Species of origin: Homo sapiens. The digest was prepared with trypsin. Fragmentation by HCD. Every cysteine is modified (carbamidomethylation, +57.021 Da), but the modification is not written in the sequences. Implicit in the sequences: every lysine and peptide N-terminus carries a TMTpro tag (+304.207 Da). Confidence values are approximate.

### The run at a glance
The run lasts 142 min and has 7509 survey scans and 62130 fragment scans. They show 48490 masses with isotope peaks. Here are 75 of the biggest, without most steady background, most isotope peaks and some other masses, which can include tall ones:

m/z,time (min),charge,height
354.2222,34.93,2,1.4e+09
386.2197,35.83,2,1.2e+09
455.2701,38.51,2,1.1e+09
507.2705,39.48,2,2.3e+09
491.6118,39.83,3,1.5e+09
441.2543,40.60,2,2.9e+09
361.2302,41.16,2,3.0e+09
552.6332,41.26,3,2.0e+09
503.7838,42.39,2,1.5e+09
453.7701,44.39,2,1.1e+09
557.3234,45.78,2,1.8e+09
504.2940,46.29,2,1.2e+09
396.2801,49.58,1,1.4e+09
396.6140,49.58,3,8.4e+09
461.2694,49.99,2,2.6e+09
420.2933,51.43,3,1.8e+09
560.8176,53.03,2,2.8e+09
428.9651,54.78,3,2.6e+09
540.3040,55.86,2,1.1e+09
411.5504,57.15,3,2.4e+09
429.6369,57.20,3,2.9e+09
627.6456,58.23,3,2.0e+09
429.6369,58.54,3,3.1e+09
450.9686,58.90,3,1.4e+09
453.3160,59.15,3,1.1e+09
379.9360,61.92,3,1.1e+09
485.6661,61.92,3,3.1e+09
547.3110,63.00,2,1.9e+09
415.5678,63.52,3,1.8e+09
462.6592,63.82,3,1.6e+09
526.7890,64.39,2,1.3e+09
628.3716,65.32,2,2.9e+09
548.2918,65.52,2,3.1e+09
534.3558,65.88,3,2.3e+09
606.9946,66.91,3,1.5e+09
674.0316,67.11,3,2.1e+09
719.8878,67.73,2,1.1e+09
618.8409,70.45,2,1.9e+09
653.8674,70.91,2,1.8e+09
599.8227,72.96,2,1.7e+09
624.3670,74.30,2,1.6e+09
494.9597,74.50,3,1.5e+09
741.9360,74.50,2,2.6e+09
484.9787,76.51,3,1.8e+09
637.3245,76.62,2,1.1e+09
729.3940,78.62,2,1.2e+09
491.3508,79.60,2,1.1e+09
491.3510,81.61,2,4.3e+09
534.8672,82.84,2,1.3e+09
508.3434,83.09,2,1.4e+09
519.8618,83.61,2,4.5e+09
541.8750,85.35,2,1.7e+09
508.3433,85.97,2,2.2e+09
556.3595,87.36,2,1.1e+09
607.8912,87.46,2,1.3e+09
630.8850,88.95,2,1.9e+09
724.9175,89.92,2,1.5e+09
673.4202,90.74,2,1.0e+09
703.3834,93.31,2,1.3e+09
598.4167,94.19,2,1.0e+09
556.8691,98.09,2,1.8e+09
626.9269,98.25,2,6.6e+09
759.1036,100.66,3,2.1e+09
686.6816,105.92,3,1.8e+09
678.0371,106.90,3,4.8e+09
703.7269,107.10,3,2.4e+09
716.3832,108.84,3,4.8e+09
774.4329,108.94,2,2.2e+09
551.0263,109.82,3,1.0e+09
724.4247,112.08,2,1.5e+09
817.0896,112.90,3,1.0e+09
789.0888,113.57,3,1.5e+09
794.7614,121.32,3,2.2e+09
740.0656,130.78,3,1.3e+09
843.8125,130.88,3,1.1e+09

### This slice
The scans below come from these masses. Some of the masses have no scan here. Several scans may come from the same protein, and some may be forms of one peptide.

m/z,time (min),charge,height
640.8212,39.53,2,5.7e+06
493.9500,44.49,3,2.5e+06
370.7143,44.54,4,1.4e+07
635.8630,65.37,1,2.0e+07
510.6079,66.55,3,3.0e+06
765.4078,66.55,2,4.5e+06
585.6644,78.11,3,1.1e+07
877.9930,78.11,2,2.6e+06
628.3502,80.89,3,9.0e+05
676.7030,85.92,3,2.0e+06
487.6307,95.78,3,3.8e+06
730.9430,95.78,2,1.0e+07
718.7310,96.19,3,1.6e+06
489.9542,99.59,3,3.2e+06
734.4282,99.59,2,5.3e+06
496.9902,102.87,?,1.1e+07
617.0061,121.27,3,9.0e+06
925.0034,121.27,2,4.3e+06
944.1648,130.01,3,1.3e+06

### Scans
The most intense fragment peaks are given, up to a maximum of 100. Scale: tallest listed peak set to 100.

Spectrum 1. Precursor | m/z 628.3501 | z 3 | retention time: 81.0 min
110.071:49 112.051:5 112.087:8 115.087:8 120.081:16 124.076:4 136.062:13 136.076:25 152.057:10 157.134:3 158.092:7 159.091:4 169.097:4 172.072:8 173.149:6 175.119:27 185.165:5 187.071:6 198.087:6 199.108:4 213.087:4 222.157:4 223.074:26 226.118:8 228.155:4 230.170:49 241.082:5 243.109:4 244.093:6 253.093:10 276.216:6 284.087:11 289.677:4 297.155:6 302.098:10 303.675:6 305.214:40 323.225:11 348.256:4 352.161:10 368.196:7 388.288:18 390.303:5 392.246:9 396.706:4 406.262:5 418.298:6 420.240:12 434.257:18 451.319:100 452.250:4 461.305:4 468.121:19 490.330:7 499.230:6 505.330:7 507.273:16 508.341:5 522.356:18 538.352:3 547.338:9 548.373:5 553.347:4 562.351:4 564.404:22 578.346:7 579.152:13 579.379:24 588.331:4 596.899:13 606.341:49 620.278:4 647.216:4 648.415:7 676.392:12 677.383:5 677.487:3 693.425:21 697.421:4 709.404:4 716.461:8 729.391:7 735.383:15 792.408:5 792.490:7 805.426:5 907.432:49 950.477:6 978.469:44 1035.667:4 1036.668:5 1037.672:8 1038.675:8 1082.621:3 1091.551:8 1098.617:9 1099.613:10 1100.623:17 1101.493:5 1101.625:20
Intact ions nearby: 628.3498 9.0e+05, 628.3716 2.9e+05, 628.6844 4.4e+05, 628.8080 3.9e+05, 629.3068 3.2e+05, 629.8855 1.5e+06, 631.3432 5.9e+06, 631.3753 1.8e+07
Fragment ions:
451.32 → y1 +K
522.36 → y2 +A
579.38 → y3 +G
693.43 → y4 +N
792.49 → y5 +V
420.24 → b1 +D
507.27 → b2 +S
606.34 → b3 +V
735.38 → b4 +E
792.41 → b5 +G
907.43 → b6 +D
978.47 → b7 +A
1091.55 → b8 +L
505.33 → y2-NH3
562.35 → y3-NH3
676.39 → y4-NH3
588.33 → b3-H2O
392.25 → a1
578.35 → a3
950.48 → a7
243.11 → internal NGA
244.09 → internal GDA
284.09 → internal EGD-H2O
302.10 → internal EGD
305.21 → whole tag
Putative peptide: DSVEGDALVNGAK - confident
From: Transport and Golgi organization protein 1 homolog (MIA3, Q5JRA6)

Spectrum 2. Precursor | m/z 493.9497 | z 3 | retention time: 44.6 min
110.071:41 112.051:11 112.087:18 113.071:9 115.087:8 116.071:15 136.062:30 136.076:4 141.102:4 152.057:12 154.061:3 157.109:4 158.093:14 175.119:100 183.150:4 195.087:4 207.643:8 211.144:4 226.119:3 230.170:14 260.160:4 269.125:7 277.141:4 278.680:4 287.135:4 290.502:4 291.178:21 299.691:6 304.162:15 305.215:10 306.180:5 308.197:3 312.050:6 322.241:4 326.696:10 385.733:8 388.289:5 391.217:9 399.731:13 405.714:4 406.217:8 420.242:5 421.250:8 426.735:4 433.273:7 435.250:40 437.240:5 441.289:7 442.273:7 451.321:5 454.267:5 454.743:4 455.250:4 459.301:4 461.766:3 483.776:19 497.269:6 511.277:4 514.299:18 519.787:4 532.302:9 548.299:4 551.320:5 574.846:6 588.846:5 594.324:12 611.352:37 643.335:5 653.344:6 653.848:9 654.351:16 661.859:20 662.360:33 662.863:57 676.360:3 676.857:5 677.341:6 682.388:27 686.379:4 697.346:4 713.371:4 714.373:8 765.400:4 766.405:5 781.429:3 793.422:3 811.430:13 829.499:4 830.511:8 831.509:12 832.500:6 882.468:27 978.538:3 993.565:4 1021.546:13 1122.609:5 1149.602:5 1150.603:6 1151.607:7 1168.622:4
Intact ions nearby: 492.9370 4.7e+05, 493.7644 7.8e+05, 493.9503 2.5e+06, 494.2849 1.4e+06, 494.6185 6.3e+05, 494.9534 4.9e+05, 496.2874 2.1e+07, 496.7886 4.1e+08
Fragment ions:
175.12 → y1 +R
304.16 → y2 +E
514.30 → y4 +PL
611.35 → y5 +P
306.18 → y5 2+
682.39 → y6 +A
811.43 → y7 +E
406.22 → y7 2+
882.47 → y8 +A
519.79 → y9 2+ +R
442.27 → b1 +H
299.69 → b2 2+ +R
399.73 → b4 2+ +AE
435.25 → b5 2+ +A
483.78 → b6 2+ +P
532.30 → b7 2+ +P
588.85 → b8 2+ +L
157.11 → y1-H2O
158.09 → y1-NH3
287.14 → y2-NH3
497.27 → y4-NH3
594.32 → y5-NH3
793.42 → y7-H2O
1021.55 → y9-NH3
511.28 → y9-NH3 2+
291.18 → b2-NH3 2+
326.70 → b3-NH3 2+
781.43 → b4-NH3
391.22 → b4-NH3 2+
426.74 → b5-NH3 2+
183.15 → internal PL-CO
211.14 → internal PL
308.20 → internal PPL
437.24 → internal PPLE
110.07 → imm H
112.09 → imm R-NH3
305.22 → whole tag
Putative peptide: HRAEAPPLER - confident
From: Interferon-inducible double-stranded RNA-dependent protein kinase activator A (PRKRA, O75569)

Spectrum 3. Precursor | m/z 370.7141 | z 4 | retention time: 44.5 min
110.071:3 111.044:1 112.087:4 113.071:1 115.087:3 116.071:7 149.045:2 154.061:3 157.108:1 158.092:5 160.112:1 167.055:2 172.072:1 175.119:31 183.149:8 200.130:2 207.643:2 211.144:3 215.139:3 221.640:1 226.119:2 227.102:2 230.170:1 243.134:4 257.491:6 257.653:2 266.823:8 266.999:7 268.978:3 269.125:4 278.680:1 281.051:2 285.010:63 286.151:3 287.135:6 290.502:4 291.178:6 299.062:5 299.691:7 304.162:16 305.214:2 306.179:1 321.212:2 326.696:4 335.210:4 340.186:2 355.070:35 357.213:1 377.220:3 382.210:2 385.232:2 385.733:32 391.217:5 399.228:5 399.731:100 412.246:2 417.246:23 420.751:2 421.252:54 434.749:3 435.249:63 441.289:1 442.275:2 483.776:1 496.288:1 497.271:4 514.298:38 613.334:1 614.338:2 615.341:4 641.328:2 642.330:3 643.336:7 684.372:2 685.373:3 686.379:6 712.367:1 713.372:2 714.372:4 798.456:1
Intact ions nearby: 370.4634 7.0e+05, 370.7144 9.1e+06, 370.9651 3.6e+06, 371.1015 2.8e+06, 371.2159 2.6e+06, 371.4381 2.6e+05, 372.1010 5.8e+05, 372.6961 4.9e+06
Same neutral mass as scan 2, in a different charge state and at about the same time. Shared peaks include that scan's b2 2+, b4 2+, b5 2+, b6 2+, y1, y2, y4 and y5 2+.
Fragment ions:
175.12 → y1 +R
304.16 → y2 +E
417.25 → y3 +L
514.30 → y4 +P
257.65 → y4 2+
306.18 → y5 2+ +P
442.28 → b1 +H
221.64 → b1 2+
299.69 → b2 2+ +R
200.13 → b2 3+
335.21 → b3 2+ +A
798.46 → b4 +E
399.73 → b4 2+
266.82 → b4 3+
435.25 → b5 2+ +A
290.50 → b5 3+
483.78 → b6 2+ +P
157.11 → y1-H2O
158.09 → y1-NH3
286.15 → y2-H2O
287.14 → y2-NH3
496.29 → y4-H2O
497.27 → y4-NH3
291.18 → b2-NH3 2+
326.70 → b3-NH3 2+
391.22 → b4-NH3 2+
183.15 → internal PL-CO
211.14 → internal PL
215.14 → internal LE-CO
243.13 → internal LE
340.19 → internal PLE
110.07 → imm H
112.09 → imm R-NH3
305.21 → whole tag
Putative peptide: HRAEAPPLER - confident
From: Interferon-inducible double-stranded RNA-dependent protein kinase activator A (PRKRA, O75569)

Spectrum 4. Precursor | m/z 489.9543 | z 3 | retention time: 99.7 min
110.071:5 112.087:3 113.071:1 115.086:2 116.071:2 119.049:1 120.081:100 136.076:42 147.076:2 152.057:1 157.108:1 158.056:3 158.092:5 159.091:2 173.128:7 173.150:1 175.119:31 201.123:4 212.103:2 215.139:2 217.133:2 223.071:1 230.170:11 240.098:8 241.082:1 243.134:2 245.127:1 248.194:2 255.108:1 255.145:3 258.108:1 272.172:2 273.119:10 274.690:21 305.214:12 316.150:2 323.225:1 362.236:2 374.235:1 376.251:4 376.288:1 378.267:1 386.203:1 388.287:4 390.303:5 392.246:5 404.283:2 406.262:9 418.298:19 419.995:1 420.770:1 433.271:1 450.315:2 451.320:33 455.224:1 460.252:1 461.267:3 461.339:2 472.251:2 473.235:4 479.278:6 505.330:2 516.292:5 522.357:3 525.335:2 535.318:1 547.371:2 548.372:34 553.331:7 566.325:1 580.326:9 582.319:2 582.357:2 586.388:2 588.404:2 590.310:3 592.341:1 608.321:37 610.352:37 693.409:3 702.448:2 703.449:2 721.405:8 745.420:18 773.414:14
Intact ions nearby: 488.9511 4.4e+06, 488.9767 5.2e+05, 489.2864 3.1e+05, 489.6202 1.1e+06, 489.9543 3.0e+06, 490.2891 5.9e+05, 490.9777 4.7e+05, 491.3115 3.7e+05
Fragment ions:
451.32 → y1 +K
548.37 → y2 +P
274.69 → y2 2+
406.26 → b1 +T
553.33 → b2 +F
610.35 → b3 +G
773.41 → b4 +Y
535.32 → b2-H2O
592.34 → b3-H2O
378.27 → a1
525.34 → a2
582.36 → a3
745.42 → a4
217.13 → internal FP-CO
245.13 → internal FP
120.08 → imm F
136.08 → imm Y
305.21 → whole tag
Putative peptide: TFGYFPK - probable
From: Transport and Golgi organization protein 1 homolog (MIA3, Q5JRA6)

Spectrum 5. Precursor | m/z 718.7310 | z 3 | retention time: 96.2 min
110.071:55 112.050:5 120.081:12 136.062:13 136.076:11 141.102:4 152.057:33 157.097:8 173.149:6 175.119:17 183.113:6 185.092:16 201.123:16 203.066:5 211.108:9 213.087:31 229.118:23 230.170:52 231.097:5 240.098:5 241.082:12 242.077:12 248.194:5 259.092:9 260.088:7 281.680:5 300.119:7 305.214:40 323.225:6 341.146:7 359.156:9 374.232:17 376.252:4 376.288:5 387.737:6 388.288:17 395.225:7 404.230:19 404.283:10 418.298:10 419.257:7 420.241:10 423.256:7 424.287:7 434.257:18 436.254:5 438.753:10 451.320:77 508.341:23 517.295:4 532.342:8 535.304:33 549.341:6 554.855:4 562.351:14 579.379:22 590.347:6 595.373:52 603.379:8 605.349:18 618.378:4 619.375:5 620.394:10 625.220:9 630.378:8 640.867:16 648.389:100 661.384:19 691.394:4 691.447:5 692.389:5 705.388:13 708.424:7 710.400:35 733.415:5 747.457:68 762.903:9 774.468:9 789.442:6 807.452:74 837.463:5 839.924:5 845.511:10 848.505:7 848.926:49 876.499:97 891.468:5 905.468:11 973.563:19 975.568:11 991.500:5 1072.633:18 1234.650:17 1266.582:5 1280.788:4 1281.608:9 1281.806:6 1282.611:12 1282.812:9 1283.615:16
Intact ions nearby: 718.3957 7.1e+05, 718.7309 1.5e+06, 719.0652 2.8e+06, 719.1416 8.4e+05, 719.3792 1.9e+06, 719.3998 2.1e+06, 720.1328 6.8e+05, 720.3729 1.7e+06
Fragment ions:
451.32 → y1 +K
508.34 → y2 +G
595.37 → y3 +S
710.40 → y4 +D
807.45 → y5 +P
404.23 → y5 2+
434.26 → b1 +E
535.30 → b2 +T
648.39 → b3 +I
747.46 → b4 +V
876.50 → b5 +E
975.57 → b6 +V
1234.65 → b9 +GSD
692.39 → y4-H2O
789.44 → y5-H2O
395.23 → y5-H2O 2+
517.30 → b2-H2O
630.38 → b3-H2O
620.39 → a3
848.51 → a5
157.10 → internal VG
185.09 → internal PD-CO
201.12 → internal VE-CO
203.07 → internal SD
211.11 → internal VE-H2O
213.09 → internal PD
229.12 → internal VE
242.08 → internal GSD-H2O
260.09 → internal GSD
300.12 → internal PDS
359.16 → internal VGSD
305.21 → whole tag
Putative peptide: ETIVEVGSDLPDSGK - confident
From: Histone-lysine N-methyltransferase SETD2 (SETD2, Q9BYW2)

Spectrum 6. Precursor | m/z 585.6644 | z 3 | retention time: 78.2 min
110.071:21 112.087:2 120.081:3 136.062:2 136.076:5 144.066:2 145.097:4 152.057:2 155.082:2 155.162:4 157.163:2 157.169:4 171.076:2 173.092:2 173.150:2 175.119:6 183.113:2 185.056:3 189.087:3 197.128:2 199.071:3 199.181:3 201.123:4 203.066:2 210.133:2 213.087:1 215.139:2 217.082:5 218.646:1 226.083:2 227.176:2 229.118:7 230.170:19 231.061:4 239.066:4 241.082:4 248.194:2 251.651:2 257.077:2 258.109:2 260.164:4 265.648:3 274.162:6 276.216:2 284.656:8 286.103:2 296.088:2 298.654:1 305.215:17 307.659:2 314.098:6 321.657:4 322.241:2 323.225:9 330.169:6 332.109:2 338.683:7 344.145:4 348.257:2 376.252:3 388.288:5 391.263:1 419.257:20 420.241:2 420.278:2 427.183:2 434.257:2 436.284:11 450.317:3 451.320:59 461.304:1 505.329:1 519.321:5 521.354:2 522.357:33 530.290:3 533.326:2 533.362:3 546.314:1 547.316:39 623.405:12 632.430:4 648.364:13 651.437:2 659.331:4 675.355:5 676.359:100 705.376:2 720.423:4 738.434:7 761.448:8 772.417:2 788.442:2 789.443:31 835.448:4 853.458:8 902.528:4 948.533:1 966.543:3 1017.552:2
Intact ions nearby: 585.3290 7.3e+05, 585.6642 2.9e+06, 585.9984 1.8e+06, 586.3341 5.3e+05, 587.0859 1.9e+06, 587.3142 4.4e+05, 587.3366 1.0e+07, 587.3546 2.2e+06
Fragment ions:
451.32 → y1 +K
522.36 → y2 +A
623.41 → y3 +T
738.43 → y4 +D
853.46 → y5 +D
966.54 → y6 +L
419.26 → b1 +N
547.32 → b2 +Q
676.36 → b3 +E
789.44 → b4 +I
902.53 → b5 +L
1017.55 → b6 +D
505.33 → y2-NH3
720.42 → y4-H2O
835.45 → y5-H2O
948.53 → y6-H2O
530.29 → b2-NH3
659.33 → b3-NH3
772.42 → b4-NH3
391.26 → a1
519.32 → a2
648.36 → a3
761.45 → a4
145.10 → internal TA-CO
155.08 → internal TA-H2O
173.09 → internal TA
189.09 → internal DT-CO
199.07 → internal DT-H2O
199.18 → internal IL-CO
201.12 → internal LD-CO
203.07 → internal DD-CO
217.08 → internal DT
227.18 → internal IL
229.12 → internal LD
231.06 → internal DD
258.11 → internal QE
314.10 → internal DDT-H2O
332.11 → internal DDT
344.15 → internal LDD
305.22 → whole tag
Putative peptide: NQEILDDTAK - confident
From: Transport and Golgi organization protein 1 homolog (MIA3, Q5JRA6)

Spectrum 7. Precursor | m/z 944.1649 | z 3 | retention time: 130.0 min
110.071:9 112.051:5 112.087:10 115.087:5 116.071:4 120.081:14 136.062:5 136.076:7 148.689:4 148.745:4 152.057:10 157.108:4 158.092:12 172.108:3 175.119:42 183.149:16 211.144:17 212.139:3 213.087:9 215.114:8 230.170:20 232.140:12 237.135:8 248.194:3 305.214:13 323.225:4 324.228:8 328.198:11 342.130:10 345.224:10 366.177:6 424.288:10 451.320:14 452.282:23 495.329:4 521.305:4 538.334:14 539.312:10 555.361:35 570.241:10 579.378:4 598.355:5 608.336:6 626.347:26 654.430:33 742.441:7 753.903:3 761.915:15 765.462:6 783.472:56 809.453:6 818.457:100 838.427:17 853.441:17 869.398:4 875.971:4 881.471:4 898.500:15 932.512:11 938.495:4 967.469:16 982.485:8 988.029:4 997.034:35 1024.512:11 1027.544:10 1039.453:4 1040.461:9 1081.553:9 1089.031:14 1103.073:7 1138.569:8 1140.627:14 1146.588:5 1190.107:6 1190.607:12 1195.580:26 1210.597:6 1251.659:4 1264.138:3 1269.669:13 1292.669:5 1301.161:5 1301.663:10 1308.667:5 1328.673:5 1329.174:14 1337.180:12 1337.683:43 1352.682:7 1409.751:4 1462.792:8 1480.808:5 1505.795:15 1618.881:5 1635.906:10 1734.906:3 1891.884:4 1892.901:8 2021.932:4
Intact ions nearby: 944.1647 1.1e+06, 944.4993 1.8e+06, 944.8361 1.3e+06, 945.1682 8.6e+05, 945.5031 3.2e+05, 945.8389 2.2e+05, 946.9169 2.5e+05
Fragment ions:
175.12 → y1 +R
232.14 → y2 +G
345.22 → y3 +L
555.36 → y5 +PI
654.43 → y6 +V
783.47 → y7 +E
898.50 → y8 +D
1027.54 → y9 +E
1140.63 → y10 +L
1269.67 → y11 +E
761.92 → y13 2+ +PR
1635.91 → y14 +L
818.46 → y14 2+
875.97 → y15 2+ +D
932.51 → y16 2+ +I
997.03 → y17 2+ +E
1103.07 → y19 2+ +PD
1146.59 → y20 2+ +S
1190.11 → y21 2+ +S
452.28 → b1 +F
539.31 → b2 +S
626.35 → b3 +S
838.43 → b5 +PD
967.47 → b6 +E
1195.58 → b8 +ID
1308.67 → b9 +L
1024.51 → b15 2+
1089.03 → b16 2+ +E
1138.57 → b17 2+ +V
157.11 → y1-H2O
158.09 → y1-NH3
215.11 → y2-NH3
328.20 → y3-NH3
538.33 → y5-NH3
765.46 → y7-H2O
881.47 → y8-NH3
1251.66 → y11-H2O
1505.80 → y13-NH3
1618.88 → y14-NH3
809.45 → y14-H2O 2+
988.03 → y17-H2O 2+
521.31 → b2-H2O
608.34 → b3-H2O
424.29 → a1
598.36 → a3
938.50 → precursor-NH3 3+
183.15 → internal LP-CO
211.14 → internal LP
213.09 → internal PD
324.23 → internal PIL
342.13 → internal PDE
570.24 → internal PDEID
112.09 → imm R-NH3
120.08 → imm F
305.21 → whole tag
1190.61 → y21 2+ M+1
Putative peptide: FSSPDEIDLPRELEDEVPILGR - confident
From: Transport and Golgi organization protein 1 homolog (MIA3, Q5JRA6)

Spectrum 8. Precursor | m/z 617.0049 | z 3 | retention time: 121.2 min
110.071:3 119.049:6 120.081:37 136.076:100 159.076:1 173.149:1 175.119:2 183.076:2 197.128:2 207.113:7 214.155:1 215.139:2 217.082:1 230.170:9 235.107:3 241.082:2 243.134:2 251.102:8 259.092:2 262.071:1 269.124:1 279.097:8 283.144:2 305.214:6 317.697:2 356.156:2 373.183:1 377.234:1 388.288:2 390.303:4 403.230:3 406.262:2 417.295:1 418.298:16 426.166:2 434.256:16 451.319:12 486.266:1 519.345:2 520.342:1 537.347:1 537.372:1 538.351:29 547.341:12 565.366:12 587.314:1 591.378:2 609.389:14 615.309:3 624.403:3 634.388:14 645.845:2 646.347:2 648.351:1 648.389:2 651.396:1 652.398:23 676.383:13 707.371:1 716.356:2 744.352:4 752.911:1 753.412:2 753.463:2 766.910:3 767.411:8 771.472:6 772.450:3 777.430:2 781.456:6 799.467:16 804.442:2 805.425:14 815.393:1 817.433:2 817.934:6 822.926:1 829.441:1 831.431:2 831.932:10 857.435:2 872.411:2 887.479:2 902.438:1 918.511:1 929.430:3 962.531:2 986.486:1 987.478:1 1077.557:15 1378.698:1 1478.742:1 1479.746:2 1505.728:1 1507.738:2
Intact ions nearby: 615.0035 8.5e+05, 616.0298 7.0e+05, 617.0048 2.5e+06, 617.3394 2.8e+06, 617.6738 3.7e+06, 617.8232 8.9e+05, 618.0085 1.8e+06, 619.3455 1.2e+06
Fragment ions:
451.32 → y1 +K
538.35 → y2 +S
609.39 → y3 +A
772.45 → y4 +Y
887.48 → y5 +D
716.36 → y9 2+
418.30 → b1 +L
565.37 → b2 +F
652.40 → b3 +S
799.47 → b4 +F
962.53 → b5 +Y
1077.56 → b6 +D
520.34 → y2-H2O
591.38 → y3-H2O
634.39 → b3-H2O
781.46 → b4-H2O
390.30 → a1
537.37 → a2
624.40 → a3
771.47 → a4
159.08 → internal AS
207.11 → internal FS-CO
235.11 → internal FS
251.10 → internal YD-CO
279.10 → internal YD
426.17 → internal FYD
120.08 → imm F
136.08 → imm Y
305.21 → whole tag
Putative peptide: LFSFYDYASK - confident
From: BRISC complex subunit Abraxas 2 (ABRAXAS2, Q15018)

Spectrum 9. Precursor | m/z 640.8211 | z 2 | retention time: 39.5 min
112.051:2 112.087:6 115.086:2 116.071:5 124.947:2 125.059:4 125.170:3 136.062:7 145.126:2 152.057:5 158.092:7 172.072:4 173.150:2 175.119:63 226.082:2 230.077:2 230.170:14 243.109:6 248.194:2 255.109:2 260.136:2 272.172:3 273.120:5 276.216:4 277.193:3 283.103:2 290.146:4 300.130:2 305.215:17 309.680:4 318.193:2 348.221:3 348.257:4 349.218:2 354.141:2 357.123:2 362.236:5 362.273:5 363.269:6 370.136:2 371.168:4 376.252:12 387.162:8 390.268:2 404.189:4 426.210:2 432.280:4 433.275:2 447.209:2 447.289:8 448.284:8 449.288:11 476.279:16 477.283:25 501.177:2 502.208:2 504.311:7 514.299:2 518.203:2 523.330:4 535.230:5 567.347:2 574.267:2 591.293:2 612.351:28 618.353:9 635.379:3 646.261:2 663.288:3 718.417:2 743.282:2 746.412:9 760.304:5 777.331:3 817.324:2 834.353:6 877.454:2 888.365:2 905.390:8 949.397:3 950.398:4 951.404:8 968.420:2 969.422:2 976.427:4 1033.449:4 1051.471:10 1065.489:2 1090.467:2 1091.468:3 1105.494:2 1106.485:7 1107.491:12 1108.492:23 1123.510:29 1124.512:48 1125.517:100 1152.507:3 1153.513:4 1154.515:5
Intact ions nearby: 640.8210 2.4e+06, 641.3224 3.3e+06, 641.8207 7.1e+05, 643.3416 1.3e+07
Fragment ions:
175.12 → y1 +R
290.15 → y2 +D
404.19 → y3 +N
535.23 → y4 +M
663.29 → y5 +Q
777.33 → y6 +N
834.35 → y7 +G
905.39 → y8 +A
376.25 → b1 +A
447.29 → b2 +A
504.31 → b3 +G
618.35 → b4 +N
746.41 → b5 +Q
877.45 → b6 +M
158.09 → y1-NH3
273.12 → y2-NH3
387.16 → y3-NH3
518.20 → y4-NH3
646.26 → y5-NH3
760.30 → y6-NH3
817.32 → y7-NH3
888.37 → y8-NH3
348.26 → a1
718.42 → a5
243.11 → internal AGN
300.13 → internal GNQ
371.17 → internal AGNQ
112.09 → imm R-NH3
305.22 → whole tag
Putative peptide: AAGNQMNDR - confident
From: Transport and Golgi organization protein 1 homolog (MIA3, Q5JRA6)

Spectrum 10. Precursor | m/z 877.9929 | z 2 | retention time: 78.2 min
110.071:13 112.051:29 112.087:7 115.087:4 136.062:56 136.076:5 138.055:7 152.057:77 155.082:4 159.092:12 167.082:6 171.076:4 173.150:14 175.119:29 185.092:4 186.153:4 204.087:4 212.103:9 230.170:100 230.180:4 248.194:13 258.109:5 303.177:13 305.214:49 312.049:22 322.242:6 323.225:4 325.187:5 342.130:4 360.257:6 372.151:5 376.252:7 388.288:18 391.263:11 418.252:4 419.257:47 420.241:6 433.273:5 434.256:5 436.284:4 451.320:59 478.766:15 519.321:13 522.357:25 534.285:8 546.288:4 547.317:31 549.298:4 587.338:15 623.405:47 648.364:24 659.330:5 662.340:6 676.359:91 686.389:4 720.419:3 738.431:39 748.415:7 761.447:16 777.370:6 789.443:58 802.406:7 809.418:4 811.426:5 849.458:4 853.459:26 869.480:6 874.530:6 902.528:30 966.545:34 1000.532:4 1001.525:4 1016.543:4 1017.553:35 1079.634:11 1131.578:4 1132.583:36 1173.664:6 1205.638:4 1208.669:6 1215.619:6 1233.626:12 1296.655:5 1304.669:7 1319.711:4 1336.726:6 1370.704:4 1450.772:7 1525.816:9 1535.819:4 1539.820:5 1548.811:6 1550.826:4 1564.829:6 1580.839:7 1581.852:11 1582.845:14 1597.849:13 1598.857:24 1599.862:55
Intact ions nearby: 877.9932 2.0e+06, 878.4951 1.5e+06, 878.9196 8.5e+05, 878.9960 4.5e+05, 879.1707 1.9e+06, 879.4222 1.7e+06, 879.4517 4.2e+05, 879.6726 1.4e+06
Same neutral mass as scan 6, at another charge and at about the same time. Recurring here: that scan's b5, b6, y1, y2, y3, y4, y5 and y6.
Fragment ions:
451.32 → y1 +K
522.36 → y2 +A
623.41 → y3 +T
738.43 → y4 +D
853.46 → y5 +D
966.55 → y6 +L
1079.63 → y7 +I
1208.67 → y8 +E
1336.73 → y9 +Q
419.26 → b1 +N
547.32 → b2 +Q
676.36 → b3 +E
789.44 → b4 +I
902.53 → b5 +L
1017.55 → b6 +D
1132.58 → b7 +D
1233.63 → b8 +T
1304.67 → b9 +A
720.42 → y4-H2O
1319.71 → y9-NH3
659.33 → b3-NH3
1000.53 → b6-NH3
1215.62 → b8-H2O
391.26 → a1
519.32 → a2
648.36 → a3
761.45 → a4
874.53 → a5
1205.64 → a8
869.48 → precursor-NH3 2+
258.11 → internal QE
305.21 → whole tag
Putative peptide: NQEILDDTAK - confident
From: Transport and Golgi organization protein 1 homolog (MIA3, Q5JRA6)

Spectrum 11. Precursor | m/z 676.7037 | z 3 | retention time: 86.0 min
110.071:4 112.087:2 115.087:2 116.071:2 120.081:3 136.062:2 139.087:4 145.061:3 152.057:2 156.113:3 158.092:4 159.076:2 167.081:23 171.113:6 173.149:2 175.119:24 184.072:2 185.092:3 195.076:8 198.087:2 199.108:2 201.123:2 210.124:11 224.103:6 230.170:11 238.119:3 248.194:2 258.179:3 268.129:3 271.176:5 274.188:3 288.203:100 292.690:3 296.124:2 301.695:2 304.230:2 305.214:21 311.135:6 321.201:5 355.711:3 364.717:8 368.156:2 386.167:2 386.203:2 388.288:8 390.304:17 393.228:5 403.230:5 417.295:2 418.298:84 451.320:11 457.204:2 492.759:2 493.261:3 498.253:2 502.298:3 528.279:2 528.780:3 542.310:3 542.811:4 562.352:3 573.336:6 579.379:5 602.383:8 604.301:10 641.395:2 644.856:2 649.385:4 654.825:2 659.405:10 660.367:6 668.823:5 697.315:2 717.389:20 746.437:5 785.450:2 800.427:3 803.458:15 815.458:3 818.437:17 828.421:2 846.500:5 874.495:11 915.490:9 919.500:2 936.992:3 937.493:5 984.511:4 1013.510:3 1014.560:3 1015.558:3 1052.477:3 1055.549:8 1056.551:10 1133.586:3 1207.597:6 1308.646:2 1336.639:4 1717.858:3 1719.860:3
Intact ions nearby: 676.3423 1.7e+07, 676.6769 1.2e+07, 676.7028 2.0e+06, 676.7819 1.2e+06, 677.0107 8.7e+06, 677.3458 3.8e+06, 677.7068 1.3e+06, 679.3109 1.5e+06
Fragment ions:
451.32 → y1 +K
579.38 → y2 +Q
1207.60 → b7
604.30 → b7 2+
1336.64 → b8 +E
668.82 → b8 2+
562.35 → y2-NH3
919.50 → y5-NH3
654.83 → y8-NH3 2+
815.46 → b4-NH3
1308.65 → a8
112.09 → imm R-NH3
305.21 → whole tag
Putative peptide: RIEEMEDELQK - unlikely
From: Transport and Golgi organization protein 1 homolog (MIA3, Q5JRA6), if the peptide is right

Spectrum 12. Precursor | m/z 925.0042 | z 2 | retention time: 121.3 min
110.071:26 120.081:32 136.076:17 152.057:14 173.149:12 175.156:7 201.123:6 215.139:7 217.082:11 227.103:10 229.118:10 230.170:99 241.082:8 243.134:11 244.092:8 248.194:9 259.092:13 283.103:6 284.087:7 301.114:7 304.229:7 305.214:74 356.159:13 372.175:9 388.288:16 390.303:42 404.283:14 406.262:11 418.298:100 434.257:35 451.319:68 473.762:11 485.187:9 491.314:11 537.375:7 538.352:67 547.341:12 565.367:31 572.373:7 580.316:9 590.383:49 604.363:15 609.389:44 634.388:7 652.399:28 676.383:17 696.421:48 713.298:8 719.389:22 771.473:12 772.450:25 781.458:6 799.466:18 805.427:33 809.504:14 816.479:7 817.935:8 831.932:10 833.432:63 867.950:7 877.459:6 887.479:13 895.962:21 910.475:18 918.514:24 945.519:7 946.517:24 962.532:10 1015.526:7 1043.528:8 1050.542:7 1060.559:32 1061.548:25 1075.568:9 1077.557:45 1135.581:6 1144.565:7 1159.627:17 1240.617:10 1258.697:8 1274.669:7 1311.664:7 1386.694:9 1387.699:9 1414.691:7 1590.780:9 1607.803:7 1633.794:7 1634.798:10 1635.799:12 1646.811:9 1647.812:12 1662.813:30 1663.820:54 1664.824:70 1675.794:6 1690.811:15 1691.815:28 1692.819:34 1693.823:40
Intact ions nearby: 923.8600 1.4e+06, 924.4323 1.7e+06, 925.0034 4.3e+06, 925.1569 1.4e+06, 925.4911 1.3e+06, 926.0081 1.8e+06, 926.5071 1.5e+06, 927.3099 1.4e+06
Same neutral mass as scan 8, at another charge and at about the same time. Recurring here: scan 8's b4, b5, b6, y1, y2, y3, y4 and y5.
Fragment ions:
451.32 → y1 +K
538.35 → y2 +S
609.39 → y3 +A
772.45 → y4 +Y
887.48 → y5 +D
1050.54 → y6 +Y
418.30 → b1 +L
565.37 → b2 +F
652.40 → b3 +S
799.47 → b4 +F
962.53 → b5 +Y
1077.56 → b6 +D
1240.62 → b7 +Y
1311.66 → b8 +A
1414.69 → y9-NH3
634.39 → b3-H2O
781.46 → b4-H2O
390.30 → a1
537.38 → a2
771.47 → a4
120.08 → imm F
136.08 → imm Y
305.21 → whole tag
Putative peptide: LFSFYDYASK - confident
From: BRISC complex subunit Abraxas 2 (ABRAXAS2, Q15018)

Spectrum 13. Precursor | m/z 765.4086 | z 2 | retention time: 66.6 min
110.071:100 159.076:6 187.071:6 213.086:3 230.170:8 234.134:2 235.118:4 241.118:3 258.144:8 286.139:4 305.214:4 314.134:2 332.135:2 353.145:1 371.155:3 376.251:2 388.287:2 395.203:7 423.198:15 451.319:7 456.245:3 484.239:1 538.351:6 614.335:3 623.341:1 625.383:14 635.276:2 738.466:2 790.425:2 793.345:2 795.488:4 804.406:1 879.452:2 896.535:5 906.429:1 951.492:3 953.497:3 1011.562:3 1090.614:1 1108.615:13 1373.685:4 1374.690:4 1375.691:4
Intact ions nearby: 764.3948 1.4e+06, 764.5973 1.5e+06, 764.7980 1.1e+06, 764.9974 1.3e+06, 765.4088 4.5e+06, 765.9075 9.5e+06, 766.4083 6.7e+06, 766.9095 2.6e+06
Fragment ions:
451.32 → y1 +K
376.25 → b1 +A
790.43 → b5
305.21 → whole tag
Putative peptide: AGLEDECK - probable
From: Transport and Golgi organization protein 1 homolog (MIA3, Q5JRA6)

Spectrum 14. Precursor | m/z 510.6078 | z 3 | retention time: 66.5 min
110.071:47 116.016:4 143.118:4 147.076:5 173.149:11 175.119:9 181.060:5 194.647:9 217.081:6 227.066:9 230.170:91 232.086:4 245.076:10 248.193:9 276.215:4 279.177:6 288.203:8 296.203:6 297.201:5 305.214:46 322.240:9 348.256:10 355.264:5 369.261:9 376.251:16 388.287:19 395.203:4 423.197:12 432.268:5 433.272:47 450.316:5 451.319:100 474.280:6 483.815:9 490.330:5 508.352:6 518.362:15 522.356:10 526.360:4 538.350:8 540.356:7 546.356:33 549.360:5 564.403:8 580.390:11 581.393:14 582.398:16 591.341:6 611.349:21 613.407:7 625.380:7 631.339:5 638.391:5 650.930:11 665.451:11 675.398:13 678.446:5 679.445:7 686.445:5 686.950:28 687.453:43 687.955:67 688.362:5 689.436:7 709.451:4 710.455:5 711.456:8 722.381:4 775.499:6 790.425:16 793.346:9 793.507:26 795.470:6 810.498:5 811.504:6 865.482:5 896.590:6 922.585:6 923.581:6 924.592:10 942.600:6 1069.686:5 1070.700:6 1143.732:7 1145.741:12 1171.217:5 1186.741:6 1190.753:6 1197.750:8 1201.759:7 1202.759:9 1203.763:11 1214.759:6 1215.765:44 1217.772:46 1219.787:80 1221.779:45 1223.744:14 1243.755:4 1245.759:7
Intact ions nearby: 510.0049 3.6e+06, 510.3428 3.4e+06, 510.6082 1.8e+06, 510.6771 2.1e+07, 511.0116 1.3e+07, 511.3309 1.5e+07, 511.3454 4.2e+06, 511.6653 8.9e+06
Same neutral mass as scan 13, at another charge and at about the same time. The peaks in common include scan 13's b1, b5 and y1.
Fragment ions:
451.32 → y1 +K
611.35 → y2 +C
376.25 → b1 +A
433.27 → b2 +G
546.36 → b3 +L
675.40 → b4 +E
790.43 → b5 +D
722.38 → y3-H2O
348.26 → a1
518.36 → a3
305.21 → whole tag
Putative peptide: AGLEDECK - confident
From: Transport and Golgi organization protein 1 homolog (MIA3, Q5JRA6)

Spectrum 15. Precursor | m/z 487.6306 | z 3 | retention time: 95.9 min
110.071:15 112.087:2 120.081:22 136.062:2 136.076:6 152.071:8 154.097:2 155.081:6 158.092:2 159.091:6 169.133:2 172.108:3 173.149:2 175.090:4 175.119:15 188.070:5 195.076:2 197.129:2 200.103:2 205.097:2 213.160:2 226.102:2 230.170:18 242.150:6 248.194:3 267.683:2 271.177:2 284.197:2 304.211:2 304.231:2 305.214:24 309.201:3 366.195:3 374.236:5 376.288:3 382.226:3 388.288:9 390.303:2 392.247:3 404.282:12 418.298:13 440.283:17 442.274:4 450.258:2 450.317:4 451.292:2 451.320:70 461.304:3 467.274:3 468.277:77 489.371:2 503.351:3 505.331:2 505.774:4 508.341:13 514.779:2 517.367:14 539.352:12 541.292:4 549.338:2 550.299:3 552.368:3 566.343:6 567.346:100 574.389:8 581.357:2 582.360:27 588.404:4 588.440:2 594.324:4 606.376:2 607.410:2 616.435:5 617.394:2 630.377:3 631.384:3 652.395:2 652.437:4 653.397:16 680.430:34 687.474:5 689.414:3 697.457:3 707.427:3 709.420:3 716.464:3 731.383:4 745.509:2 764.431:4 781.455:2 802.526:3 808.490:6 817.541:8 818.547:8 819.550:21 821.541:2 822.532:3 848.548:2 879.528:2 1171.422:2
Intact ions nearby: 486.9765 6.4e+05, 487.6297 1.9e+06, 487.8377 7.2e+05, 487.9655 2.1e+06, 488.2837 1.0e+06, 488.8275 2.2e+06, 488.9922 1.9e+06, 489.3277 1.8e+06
Fragment ions:
451.32 → y1 +K
582.36 → y2 +M
653.40 → y3 +A
781.46 → y4 +Q
468.28 → b1 +Y
567.35 → b2 +V
680.43 → b3 +L
808.49 → b4 +Q
879.53 → b5 +A
764.43 → y4-NH3
549.34 → b2-H2O
440.28 → a1
539.35 → a2
652.44 → a3
172.11 → internal QA-CO
200.10 → internal QA
213.16 → internal VL
242.15 → internal LQ
136.08 → imm Y
305.21 → whole tag
Putative peptide: YVLQAMK - confident
From: Mitochondrial import inner membrane translocase subunit TIM14 (DNAJC19, Q96DA6)

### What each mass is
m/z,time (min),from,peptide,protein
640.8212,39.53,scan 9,AAGNQMNDR,MIA3
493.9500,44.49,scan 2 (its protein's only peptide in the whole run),HRAEAPPLER,PRKRA (rests on one peptide)
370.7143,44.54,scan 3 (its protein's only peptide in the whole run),HRAEAPPLER,PRKRA (rests on one peptide)
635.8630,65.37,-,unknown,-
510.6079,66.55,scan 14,AGLEDECK,MIA3
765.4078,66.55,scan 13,AGLEDECK,MIA3
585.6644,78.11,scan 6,NQEILDDTAK,MIA3
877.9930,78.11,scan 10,NQEILDDTAK,MIA3
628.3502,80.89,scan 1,DSVEGDALVNGAK,MIA3
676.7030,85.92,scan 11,RIEEMEDELQK (only a guess),"MIA3, if the peptide is right"
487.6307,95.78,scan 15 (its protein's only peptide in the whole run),YVLQAMK,DNAJC19 (rests on one peptide)
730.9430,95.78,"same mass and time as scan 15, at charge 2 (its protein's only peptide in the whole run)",YVLQAMK,DNAJC19 (rests on one peptide)
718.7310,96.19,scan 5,ETIVEVGSDLPDSGK,SETD2
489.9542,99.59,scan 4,TFGYFPK,MIA3
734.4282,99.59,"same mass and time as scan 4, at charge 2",TFGYFPK,MIA3
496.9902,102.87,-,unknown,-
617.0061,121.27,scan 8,LFSFYDYASK,ABRAXAS2
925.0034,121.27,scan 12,LFSFYDYASK,ABRAXAS2
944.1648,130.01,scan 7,FSSPDEIDLPRELEDEVPILGR,MIA3

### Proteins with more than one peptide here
- Scans 1, 4, 6, 7, 9, 10, 13 and 14: 6 peptides of Transport and Golgi organization protein 1 homolog (MIA3, Q5JRA6). These scans cover residues 93-99, 562-570, 593-605, 632-653, 1275-1284 and 1507-1514 of its 1907 residues. Scan 11 may belong here too.